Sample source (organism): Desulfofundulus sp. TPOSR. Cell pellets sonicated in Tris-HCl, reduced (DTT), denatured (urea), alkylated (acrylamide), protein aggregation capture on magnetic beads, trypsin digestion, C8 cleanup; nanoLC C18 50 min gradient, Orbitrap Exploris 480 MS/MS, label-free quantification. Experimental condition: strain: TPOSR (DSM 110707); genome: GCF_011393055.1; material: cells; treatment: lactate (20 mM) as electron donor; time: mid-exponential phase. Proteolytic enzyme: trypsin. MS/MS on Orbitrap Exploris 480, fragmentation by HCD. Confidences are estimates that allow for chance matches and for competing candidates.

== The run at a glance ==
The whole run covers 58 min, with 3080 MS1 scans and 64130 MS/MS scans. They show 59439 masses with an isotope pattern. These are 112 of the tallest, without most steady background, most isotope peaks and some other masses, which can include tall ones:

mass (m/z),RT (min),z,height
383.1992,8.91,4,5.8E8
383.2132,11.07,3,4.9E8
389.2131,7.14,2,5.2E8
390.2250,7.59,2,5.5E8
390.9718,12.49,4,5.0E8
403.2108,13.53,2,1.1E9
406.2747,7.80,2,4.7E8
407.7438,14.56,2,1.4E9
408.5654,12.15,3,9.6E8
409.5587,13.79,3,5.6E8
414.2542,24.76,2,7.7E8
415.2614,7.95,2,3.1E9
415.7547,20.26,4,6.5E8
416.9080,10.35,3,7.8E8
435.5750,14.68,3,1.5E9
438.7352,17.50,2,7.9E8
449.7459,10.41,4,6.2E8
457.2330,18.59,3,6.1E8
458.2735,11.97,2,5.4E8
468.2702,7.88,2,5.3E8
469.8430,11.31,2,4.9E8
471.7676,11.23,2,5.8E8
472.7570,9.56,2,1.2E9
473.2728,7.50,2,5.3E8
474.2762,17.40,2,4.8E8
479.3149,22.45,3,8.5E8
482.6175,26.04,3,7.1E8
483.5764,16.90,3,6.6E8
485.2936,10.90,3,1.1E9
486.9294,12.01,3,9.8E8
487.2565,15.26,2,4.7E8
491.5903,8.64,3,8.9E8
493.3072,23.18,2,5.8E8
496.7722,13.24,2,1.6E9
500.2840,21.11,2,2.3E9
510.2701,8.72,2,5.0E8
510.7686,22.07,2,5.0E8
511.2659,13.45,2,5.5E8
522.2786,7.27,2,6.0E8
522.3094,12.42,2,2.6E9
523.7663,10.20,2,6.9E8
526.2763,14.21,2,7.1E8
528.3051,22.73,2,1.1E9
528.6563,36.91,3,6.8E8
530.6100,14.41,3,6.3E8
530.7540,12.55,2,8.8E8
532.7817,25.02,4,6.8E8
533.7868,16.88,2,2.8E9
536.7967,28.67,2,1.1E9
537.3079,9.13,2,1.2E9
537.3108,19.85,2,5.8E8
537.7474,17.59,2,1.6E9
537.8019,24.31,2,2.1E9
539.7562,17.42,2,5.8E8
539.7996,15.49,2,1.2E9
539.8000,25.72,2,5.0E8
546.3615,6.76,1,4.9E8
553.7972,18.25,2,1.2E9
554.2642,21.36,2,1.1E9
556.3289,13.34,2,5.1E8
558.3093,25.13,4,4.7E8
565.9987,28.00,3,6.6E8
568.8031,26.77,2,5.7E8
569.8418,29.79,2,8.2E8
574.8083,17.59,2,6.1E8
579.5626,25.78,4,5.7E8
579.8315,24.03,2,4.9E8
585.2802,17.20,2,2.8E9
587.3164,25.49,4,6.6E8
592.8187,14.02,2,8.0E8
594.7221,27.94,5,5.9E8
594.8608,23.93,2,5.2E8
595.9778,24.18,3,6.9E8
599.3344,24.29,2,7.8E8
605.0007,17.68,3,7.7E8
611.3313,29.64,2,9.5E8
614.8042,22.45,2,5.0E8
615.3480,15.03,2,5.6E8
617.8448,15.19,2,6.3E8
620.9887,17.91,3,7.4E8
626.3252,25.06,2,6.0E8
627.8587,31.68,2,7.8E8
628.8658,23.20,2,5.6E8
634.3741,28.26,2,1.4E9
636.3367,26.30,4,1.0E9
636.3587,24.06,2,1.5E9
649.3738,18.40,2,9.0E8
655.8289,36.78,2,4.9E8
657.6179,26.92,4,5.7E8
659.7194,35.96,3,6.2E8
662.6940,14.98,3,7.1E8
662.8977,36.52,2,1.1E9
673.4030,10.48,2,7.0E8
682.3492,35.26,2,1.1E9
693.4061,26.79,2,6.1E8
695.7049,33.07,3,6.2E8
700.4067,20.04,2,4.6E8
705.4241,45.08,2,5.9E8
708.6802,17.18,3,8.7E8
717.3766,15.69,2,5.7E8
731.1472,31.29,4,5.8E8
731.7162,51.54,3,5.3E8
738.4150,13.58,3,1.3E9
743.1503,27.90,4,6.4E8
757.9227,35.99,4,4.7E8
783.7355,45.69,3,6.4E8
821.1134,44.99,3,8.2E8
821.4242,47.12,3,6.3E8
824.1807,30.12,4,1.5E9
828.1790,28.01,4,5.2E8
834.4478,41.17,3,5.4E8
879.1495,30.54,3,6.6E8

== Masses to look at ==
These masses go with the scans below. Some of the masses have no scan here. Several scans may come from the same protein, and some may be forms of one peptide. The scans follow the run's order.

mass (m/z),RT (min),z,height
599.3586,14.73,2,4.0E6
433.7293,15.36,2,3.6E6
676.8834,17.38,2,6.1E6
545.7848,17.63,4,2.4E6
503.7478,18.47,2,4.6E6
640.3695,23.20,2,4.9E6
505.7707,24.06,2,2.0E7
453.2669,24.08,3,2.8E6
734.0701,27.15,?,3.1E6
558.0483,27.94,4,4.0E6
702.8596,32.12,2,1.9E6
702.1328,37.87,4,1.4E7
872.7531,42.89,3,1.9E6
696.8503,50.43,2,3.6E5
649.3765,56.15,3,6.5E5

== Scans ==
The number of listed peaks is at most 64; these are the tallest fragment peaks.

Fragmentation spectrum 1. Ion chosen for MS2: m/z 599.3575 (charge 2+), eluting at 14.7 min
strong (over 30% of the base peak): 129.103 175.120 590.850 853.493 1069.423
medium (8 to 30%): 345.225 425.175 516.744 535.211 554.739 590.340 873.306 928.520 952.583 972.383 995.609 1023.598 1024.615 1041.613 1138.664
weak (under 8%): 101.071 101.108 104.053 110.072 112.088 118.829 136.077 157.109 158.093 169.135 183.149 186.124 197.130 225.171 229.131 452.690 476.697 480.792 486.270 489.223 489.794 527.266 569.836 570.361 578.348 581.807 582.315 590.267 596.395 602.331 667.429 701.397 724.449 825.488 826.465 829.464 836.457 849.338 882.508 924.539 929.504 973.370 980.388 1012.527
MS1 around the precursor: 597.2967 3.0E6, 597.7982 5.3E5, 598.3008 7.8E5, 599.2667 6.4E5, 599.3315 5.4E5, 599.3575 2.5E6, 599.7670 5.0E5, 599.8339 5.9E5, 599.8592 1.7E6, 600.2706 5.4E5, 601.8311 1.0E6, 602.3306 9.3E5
Likeliest peptide: RLVQVAGEVAR
Assignment confidence: 99%
From: CoA-binding domain-containing protein (GFC01_09695, A0A6N7ISN8, Desulfofundulus thermobenzoicus)
Annotated peaks: 590.85 is precursor-NH3(2+); 175.12 is y1; 853.49 is b8; 1023.60 is b10; 1041.61 is y10; 345.23 is y3; 928.52 is y9; 995.61 is a10; 157.11 is y1-H2O; 829.46 is y8; 229.13 is y2-NH3; 701.40 is y7; 667.43 is b6; 596.40 is b5; 602.33 is y6; 112.09 is Imm-R-NH3; 158.09 is y1-NH3; 836.46 is b8-NH3; 724.45 is b7; 101.07 is Imm-Q

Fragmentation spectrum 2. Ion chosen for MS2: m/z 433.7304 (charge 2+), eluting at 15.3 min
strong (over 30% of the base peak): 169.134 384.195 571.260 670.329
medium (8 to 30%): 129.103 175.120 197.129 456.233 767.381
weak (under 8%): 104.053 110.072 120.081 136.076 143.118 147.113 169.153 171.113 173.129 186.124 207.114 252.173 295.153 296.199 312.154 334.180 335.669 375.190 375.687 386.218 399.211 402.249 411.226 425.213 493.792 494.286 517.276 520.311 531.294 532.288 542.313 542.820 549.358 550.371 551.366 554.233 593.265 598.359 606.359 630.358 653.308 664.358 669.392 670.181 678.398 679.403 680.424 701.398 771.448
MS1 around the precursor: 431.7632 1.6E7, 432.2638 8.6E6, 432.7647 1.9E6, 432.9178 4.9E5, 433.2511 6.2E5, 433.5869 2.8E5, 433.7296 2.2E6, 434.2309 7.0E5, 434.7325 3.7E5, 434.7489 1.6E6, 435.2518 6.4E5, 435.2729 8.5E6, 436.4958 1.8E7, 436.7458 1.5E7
Likeliest peptide: VPVDGSHR
Assignment confidence: 99%
From: Universal stress protein family protein (SAMN02745219_02505, A0A1M6J4N6, Desulfofundulus thermosubterraneus)
Annotated peaks: 384.20 is y7(2+); 571.26 is y5; 670.33 is y6; 169.13 is a2; 197.13 is b2; 456.23 is y4; 767.38 is y7; 175.12 is y1; 312.15 is internal PVD; 375.19 is y7-H2O(2+); 335.67 is y6(2+); 554.23 is y5-NH3; 110.07 is Imm-H; 653.31 is y6-NH3; 411.23 is b4; 296.20 is b3; 399.21 is y3; 425.21 is precursor-NH3(2+); 295.15 is y2-NH3

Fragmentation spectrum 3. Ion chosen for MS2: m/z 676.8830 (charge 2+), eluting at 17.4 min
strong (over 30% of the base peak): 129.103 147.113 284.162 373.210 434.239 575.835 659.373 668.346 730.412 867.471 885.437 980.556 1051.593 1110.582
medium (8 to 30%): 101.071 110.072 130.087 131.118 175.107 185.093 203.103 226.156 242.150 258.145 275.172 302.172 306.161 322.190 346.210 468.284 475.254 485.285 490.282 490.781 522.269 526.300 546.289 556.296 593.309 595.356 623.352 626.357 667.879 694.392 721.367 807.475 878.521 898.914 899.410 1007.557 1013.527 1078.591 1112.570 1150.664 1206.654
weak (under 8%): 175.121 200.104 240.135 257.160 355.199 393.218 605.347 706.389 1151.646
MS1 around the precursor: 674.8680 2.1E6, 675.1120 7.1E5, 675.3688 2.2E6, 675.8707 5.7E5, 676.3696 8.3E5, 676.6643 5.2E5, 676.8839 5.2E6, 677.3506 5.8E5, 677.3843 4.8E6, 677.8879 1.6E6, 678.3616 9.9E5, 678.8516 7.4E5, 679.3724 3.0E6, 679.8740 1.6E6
Likeliest peptide: TTVALHAIAEAQK
Assignment confidence: 75%
Other candidates: none of these - 25%
Annotated peaks: 867.47 is y8; 730.41 is y7; 129.10 is y1-H2O; 373.21 is b4; 434.24 is y8(2+); 980.56 is y9; 284.16 is b3-H2O; 1051.59 is y10; 147.11 is y1; 659.37 is y6; 575.84 is y11(2+); 694.39 is b7; 1007.56 is b10; 203.10 is b2; 546.29 is y5; 110.07 is Imm-H; 130.09 is y1-NH3; 1078.59 is b11; 346.21 is y3; 807.48 is b8; 302.17 is b3; 526.30 is y10(2+); 623.35 is b6; 258.15 is y2-NH3; 185.09 is b2-H2O; 1150.66 is y11; 878.52 is b9; 101.07 is Imm-Q; 490.78 is y9(2+); 322.19 is internal ALH; 667.88 is precursor-H2O(2+); 275.17 is y2; 475.25 is y4; 1206.65 is b12; 595.36 is a6; 468.28 is b5-H2O; 175.11 is a2; 626.36 is y12(2+); 355.20 is b4-H2O; 257.16 is y2-H2O; 200.10 is internal AQ; 605.35 is b6-H2O

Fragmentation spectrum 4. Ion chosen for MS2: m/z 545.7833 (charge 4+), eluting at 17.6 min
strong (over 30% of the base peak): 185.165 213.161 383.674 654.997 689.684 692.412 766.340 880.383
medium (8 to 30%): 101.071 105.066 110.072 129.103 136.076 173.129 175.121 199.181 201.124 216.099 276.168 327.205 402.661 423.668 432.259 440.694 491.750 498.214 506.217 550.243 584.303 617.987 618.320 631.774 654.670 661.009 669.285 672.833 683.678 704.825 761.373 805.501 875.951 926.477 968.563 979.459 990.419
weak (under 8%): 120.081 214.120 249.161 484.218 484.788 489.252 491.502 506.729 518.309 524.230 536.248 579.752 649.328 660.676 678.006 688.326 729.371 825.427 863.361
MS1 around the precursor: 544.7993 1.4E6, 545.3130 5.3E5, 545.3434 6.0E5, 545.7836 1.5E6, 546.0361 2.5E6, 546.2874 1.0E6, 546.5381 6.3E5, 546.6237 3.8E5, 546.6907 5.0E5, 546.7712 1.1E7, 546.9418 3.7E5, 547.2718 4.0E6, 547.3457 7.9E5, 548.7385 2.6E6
Likeliest peptide: LSQTTSGRDEHYIFLKER
Assignment confidence: 99%
From: Uncharacterized protein YPO0396 (SAMN02745219_02383, A0A1M6INZ1, Desulfofundulus thermosubterraneus)
Annotated peaks: 692.41 is y5; 689.68 is y17(3+); 926.48 is y15(2+); 805.50 is y6; 618.32 is b6; 173.13 is a2; 136.08 is Imm-Y; 617.99 is y15(3+); 875.95 is y14(2+); 175.12 is y1; 110.07 is Imm-H; 968.56 is y7; 661.01 is y16(3+) isotope; 101.07 is Imm-Q; 201.12 is b2; 432.26 is y3; 584.30 is y14(3+); 825.43 is y13(2+); 660.68 is y16(3+); 688.33 is b12(2+); 120.08 is Imm-F; 484.79 is y7(2+)
Probable co-eluting peptide: LVNPYDDTR, 2+, precursor 546.77. Ions: 213.16 is b2; 276.17 is y2; 327.21 is b3; 669.29 is y5; 766.34 is y6; 880.38 is y7; 979.46 is y8

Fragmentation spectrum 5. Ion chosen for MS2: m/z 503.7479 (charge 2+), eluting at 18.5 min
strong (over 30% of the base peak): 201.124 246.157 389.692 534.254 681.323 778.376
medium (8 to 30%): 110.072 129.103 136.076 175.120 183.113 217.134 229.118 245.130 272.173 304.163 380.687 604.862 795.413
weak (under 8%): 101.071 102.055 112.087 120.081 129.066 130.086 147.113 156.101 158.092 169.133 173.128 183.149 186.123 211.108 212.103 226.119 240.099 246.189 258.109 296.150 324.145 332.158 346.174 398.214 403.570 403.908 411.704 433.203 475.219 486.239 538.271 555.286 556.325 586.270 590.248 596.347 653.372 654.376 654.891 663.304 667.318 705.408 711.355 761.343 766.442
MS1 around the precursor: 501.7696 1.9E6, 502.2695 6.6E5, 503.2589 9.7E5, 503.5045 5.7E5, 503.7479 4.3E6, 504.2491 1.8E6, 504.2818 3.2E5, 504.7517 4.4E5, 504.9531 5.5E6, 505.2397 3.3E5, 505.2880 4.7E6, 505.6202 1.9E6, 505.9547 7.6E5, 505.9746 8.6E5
Likeliest peptide: EVPFTEER
Assignment confidence: 99%
From: Murein DD-endopeptidase MepM and murein hydrolase activator NlpD, contain LysM domain (SAMN02745219_00866, A0A1M6D919, Desulfofundulus thermosubterraneus)
Annotated peaks: 778.38 is y6; 389.69 is y6(2+); 201.12 is a2; 681.32 is y5; 534.25 is y4; 217.13 is internal PF-CO; 175.12 is y1; 380.69 is y6-H2O(2+); 245.13 is internal PF; 304.16 is y2; 229.12 is b2; 120.08 is Imm-F; 102.06 is a1; 211.11 is b2-H2O; 433.20 is y3; 158.09 is y1-NH3; 761.34 is y6-NH3; 475.22 is internal PFTE; 112.09 is Imm-R-NH3; 332.16 is y5-H2O(2+)

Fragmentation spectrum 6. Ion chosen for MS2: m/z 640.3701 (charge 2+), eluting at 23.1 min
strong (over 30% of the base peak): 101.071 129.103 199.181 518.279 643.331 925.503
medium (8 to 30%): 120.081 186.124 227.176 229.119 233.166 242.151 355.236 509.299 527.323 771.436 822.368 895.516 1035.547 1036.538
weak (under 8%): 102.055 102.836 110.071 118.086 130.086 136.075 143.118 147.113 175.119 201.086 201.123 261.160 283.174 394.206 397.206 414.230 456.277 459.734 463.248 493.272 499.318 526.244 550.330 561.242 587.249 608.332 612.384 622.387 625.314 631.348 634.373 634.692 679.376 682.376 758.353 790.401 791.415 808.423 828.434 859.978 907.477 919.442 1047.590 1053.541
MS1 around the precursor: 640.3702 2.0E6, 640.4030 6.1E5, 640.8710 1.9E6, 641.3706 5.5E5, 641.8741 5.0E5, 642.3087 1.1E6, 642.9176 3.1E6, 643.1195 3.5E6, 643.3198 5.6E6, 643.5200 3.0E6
Likeliest peptide: IIQPGKPGLEEV
Assignment confidence: 99%
From: Murein DD-endopeptidase MepM and murein hydrolase activator NlpD, contain LysM domain (SAMN02745219_00866, A0A1M6D919, Desulfofundulus thermosubterraneus)
Annotated peaks: 925.50 is y9; 199.18 is a2; 643.33 is y6; 518.28 is y10-H2O(2+); 101.07 is Imm-Q; 1036.54 is y10-NH3; 227.18 is b2; 355.24 is b3; 509.30 is b5; 186.12 is internal GK; 242.15 is internal IQ; 229.12 is y2-H2O; 1035.55 is y10-H2O; 771.44 is y7; 463.25 is y9(2+); 828.43 is y8; 118.09 is y1; 283.17 is internal PGK; 102.06 is Imm-E; 397.21 is internal PGLE; 625.31 is y6-H2O; 1053.54 is y10; 907.48 is y9-H2O

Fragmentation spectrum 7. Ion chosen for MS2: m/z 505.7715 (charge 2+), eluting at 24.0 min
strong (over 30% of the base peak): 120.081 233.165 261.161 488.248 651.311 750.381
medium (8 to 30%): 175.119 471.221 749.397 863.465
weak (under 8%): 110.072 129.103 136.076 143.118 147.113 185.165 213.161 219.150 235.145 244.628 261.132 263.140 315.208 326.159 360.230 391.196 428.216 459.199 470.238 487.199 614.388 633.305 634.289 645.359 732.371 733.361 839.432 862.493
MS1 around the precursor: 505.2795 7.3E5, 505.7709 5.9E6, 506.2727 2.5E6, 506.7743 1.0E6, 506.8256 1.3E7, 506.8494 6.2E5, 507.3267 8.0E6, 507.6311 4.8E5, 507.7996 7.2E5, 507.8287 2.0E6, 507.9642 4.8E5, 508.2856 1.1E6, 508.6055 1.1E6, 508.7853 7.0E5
Likeliest peptide: FLVYPSER
Assignment confidence: 99%
From: Uncharacterized protein YPO0396 (SAMN02745219_02383, A0A1M6INZ1, Desulfofundulus thermosubterraneus)
Annotated peaks: 750.38 is y6; 233.17 is a2; 651.31 is y5; 120.08 is Imm-F; 488.25 is y4; 261.16 is b2; 863.47 is y7; 175.12 is y1; 471.22 is y4-NH3; 360.23 is b3; 235.15 is internal VY-CO; 136.08 is Imm-Y; 244.63 is y4(2+); 185.17 is internal LV-CO; 634.29 is y5-NH3; 213.16 is internal LV; 263.14 is internal VY; 326.16 is y5(2+); 391.20 is y3; 633.31 is y5-H2O; 470.24 is y4-H2O; 732.37 is y6-H2O; 733.36 is y6-NH3

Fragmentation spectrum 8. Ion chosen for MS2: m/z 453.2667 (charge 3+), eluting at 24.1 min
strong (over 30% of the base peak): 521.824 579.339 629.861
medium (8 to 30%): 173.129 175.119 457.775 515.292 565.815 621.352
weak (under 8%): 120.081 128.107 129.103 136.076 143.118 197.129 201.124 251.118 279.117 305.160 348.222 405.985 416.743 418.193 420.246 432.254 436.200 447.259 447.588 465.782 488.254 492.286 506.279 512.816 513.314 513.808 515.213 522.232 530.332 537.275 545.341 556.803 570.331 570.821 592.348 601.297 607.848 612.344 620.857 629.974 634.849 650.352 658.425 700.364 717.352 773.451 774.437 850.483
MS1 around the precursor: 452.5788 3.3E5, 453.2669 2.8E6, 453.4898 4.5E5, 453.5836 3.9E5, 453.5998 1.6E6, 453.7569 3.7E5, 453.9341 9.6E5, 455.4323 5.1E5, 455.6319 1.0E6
Likeliest peptide: VTDLRDLIREK
Assignment confidence: 99%
From: Uncharacterized protein YPO0396 (SAMN02745219_02383, A0A1M6INZ1, Desulfofundulus thermosubterraneus)
Annotated peaks: 629.86 is y10(2+); 521.82 is y8(2+); 579.34 is y9(2+); 173.13 is a2; 621.35 is y10-NH3(2+); 129.10 is y1-H2O; 620.86 is y10-H2O(2+); 201.12 is b2; 513.31 is y8-NH3(2+); 570.82 is y9-NH3(2+); 570.33 is y9-H2O(2+); 773.45 is y6; 658.43 is y5; 432.25 is y3; 700.36 is b6; 512.82 is y8-H2O(2+); 420.25 is y10(3+); 545.34 is y4; 447.59 is precursor-NH3(3+); 447.26 is precursor-H2O(3+)

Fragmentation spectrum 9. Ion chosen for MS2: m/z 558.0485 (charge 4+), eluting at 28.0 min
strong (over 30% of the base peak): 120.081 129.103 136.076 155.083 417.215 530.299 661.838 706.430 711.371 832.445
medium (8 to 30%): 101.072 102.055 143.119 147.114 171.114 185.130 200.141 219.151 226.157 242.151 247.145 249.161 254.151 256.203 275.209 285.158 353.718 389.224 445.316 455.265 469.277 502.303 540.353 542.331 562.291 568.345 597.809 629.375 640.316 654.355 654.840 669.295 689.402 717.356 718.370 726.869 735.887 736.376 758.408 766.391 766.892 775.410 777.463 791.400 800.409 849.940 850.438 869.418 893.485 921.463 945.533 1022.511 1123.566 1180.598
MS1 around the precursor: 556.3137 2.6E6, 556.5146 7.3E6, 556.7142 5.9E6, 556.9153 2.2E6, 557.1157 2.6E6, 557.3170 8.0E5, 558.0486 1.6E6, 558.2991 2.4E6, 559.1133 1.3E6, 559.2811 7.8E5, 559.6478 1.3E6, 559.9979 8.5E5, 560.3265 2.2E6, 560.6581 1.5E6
Likeliest peptide: AVAVDPTGSGIPDVTSGTNLTAGK at M+1
Assignment confidence: 25%
Other candidates: none of these - 75%
From: Uncharacterized protein (SAMN02745219_02172, A0A1M6I0Q8, Desulfofundulus thermosubterraneus), if the peptide is right
Annotated peaks: 129.10 is y1-H2O; 711.37 is b8; 147.11 is y1; 171.11 is b2; 143.12 is a2; 654.36 is b7; 242.15 is b3; 1180.60 is b13

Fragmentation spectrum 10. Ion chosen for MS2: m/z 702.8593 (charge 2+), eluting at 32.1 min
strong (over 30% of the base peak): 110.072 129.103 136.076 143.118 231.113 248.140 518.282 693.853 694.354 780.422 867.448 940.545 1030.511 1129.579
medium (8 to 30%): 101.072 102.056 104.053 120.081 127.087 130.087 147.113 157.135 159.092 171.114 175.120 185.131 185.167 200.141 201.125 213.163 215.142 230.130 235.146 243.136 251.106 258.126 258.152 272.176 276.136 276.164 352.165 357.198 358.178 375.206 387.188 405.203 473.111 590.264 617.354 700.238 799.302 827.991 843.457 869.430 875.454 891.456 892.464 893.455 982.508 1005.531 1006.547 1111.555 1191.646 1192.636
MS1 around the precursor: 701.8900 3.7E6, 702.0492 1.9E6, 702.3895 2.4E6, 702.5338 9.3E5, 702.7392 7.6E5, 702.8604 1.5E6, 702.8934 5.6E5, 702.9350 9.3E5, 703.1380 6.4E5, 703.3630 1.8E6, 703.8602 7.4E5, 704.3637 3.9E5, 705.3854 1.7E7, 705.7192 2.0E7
Likeliest peptide: QFVYSYVLEEK
Assignment confidence: 99%
From: Uncharacterized protein YPO0396 (SAMN02745219_02383, A0A1M6INZ1, Desulfofundulus thermosubterraneus)
Annotated peaks: 136.08 is Imm-Y; 129.10 is y1-H2O; 1030.51 is y8; 694.35 is precursor-NH3(2+); 867.45 is y7; 248.14 is a2; 1129.58 is y9; 518.28 is y4; 693.85 is precursor-H2O(2+); 780.42 is y6; 120.08 is Imm-F; 869.43 is b7-H2O; 147.11 is y1; 276.14 is b2; 375.21 is b3; 617.35 is y5; 358.18 is b3-NH3; 258.13 is b2-H2O; 387.19 is y3-H2O; 101.07 is a1; 357.20 is b3-H2O; 185.17 is internal VL-CO; 102.06 is Imm-E; 405.20 is y3; 213.16 is internal VL; 982.51 is b8-H2O; 251.11 is internal YS; 1111.56 is b9-H2O; 130.09 is y1-NH3; 215.14 is internal LE-CO; 243.14 is internal LE

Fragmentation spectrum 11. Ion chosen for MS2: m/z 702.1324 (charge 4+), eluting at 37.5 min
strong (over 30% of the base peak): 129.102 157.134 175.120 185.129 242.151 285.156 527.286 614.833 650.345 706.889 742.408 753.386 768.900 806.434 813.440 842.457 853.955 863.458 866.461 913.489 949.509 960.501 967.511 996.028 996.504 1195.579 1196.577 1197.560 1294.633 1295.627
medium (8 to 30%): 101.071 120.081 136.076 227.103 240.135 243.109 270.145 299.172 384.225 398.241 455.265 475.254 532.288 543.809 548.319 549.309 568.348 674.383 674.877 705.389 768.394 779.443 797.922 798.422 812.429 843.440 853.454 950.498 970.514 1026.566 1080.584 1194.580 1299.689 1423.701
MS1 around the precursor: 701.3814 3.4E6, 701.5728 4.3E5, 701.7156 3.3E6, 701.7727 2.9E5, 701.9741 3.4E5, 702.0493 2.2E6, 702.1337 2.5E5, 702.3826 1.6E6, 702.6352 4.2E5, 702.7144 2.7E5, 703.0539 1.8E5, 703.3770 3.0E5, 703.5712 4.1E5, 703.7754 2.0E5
Likeliest peptide: unassigned

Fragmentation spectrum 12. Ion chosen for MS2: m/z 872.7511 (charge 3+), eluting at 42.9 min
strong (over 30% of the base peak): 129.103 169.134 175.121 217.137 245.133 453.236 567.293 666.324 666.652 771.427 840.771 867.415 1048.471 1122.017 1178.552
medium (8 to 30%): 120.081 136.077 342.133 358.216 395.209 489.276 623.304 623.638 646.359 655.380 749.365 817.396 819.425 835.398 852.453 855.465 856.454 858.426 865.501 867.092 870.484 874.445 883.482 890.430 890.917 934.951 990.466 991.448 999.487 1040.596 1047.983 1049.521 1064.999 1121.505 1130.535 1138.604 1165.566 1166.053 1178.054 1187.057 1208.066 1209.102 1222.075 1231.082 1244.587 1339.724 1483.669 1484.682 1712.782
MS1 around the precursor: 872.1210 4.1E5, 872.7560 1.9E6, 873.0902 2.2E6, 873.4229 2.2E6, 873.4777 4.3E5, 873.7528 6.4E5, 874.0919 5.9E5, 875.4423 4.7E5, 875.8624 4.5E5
Likeliest peptide: LMLFDEAFNRMDIDRMENSLR
Assignment confidence: 90%
From: Uncharacterized protein YPO0396 (SAMN02745219_02383, A0A1M6INZ1, Desulfofundulus thermosubterraneus)
Annotated peaks: 567.29 is y9(2+); 217.14 is a2; 453.24 is y7(2+); 245.13 is b2; 175.12 is y1; 1484.68 is b12 isotope; 120.08 is Imm-F; 1483.67 is b12; 489.28 is y4; 358.22 is b3; 867.09 is precursor-NH3(3+); 990.47 is y16-NH3(2+); 890.43 is y14-NH3(2+); 1121.51 is b18(2+); 1178.05 is y19-NH3(2+); 749.37 is b6; 991.45 is b16-NH3(2+); 1047.98 is y17-NH3(2+)

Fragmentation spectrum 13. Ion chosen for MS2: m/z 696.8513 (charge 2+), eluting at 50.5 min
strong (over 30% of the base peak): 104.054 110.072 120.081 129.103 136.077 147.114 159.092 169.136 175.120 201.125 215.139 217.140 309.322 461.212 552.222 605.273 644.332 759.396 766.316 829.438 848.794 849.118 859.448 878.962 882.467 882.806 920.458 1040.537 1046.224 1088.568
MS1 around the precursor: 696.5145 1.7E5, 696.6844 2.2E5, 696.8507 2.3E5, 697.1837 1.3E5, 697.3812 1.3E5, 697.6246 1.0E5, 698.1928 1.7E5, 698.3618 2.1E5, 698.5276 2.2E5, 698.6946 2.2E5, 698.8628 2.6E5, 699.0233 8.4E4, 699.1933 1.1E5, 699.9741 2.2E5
Likeliest peptide: none found

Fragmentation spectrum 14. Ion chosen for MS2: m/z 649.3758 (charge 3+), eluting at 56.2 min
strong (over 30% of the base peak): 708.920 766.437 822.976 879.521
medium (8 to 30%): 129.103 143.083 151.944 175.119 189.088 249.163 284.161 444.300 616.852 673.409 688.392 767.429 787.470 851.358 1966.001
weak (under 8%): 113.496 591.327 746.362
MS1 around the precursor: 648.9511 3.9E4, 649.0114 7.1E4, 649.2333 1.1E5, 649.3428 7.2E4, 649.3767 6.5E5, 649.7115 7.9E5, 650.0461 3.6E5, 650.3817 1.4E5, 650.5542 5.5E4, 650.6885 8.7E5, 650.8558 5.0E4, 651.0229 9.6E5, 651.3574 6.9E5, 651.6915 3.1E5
Likeliest peptide: STILDAIQYVLVADLRR
Assignment confidence: 99%
From: Uncharacterized protein YPO0396 (SAMN02745219_02383, A0A1M6INZ1, Desulfofundulus thermosubterraneus)
Annotated peaks: 766.44 is y13(2+); 822.98 is y14(2+); 879.52 is y15(2+); 708.92 is y12(2+); 284.16 is b3-H2O; 673.41 is y11(2+); 189.09 is b2; 444.30 is y3; 175.12 is y1

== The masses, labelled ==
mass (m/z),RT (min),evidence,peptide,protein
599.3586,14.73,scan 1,RLVQVAGEVAR,CoA-binding domain-containing protein (A0A6N7ISN8)
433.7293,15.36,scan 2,VPVDGSHR,Universal stress protein family protein (A0A1M6J4N6)
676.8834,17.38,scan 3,TTVALHAIAEAQK (uncertain),-
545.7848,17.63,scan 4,LSQTTSGRDEHYIFLKER,Uncharacterized protein YPO0396 (A0A1M6INZ1)
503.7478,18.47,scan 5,EVPFTEER,"Murein DD-endopeptidase MepM and murein hydrolase activator NlpD, contain LysM domain (A0A1M6D919)"
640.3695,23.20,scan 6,IIQPGKPGLEEV,"Murein DD-endopeptidase MepM and murein hydrolase activator NlpD, contain LysM domain (A0A1M6D919)"
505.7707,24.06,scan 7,FLVYPSER,Uncharacterized protein YPO0396 (A0A1M6INZ1)
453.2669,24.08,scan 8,VTDLRDLIREK,Uncharacterized protein YPO0396 (A0A1M6INZ1)
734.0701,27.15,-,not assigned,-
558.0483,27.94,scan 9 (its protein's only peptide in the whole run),AVAVDPTGSGIPDVTSGTNLTAGK at M+1 (only a guess),"Uncharacterized protein (A0A1M6I0Q8), if the peptide is right (rests on one peptide)"
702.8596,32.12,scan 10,QFVYSYVLEEK,Uncharacterized protein YPO0396 (A0A1M6INZ1)
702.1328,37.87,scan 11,not assigned,-
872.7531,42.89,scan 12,LMLFDEAFNRMDIDRMENSLR,Uncharacterized protein YPO0396 (A0A1M6INZ1)
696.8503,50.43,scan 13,not assigned,-
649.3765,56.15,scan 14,STILDAIQYVLVADLRR,Uncharacterized protein YPO0396 (A0A1M6INZ1)

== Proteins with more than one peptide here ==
- Scans 4, 7, 8, 10, 12 and 14: 6 peptides of Uncharacterized protein YPO0396 (SAMN02745219_02383, A0A1M6INZ1, Desulfofundulus thermosubterraneus). These scans cover residues 37-53, 204-214, 479-489, 674-691, 921-928 and 1045-1065 of its 1128 residues.
- Scans 5 and 6: 2 peptides of Murein DD-endopeptidase MepM and murein hydrolase activator NlpD, contain LysM domain (SAMN02745219_00866, A0A1M6D919, Desulfofundulus thermosubterraneus). These scans cover residues 299-306 and 319-330 of its 495 residues.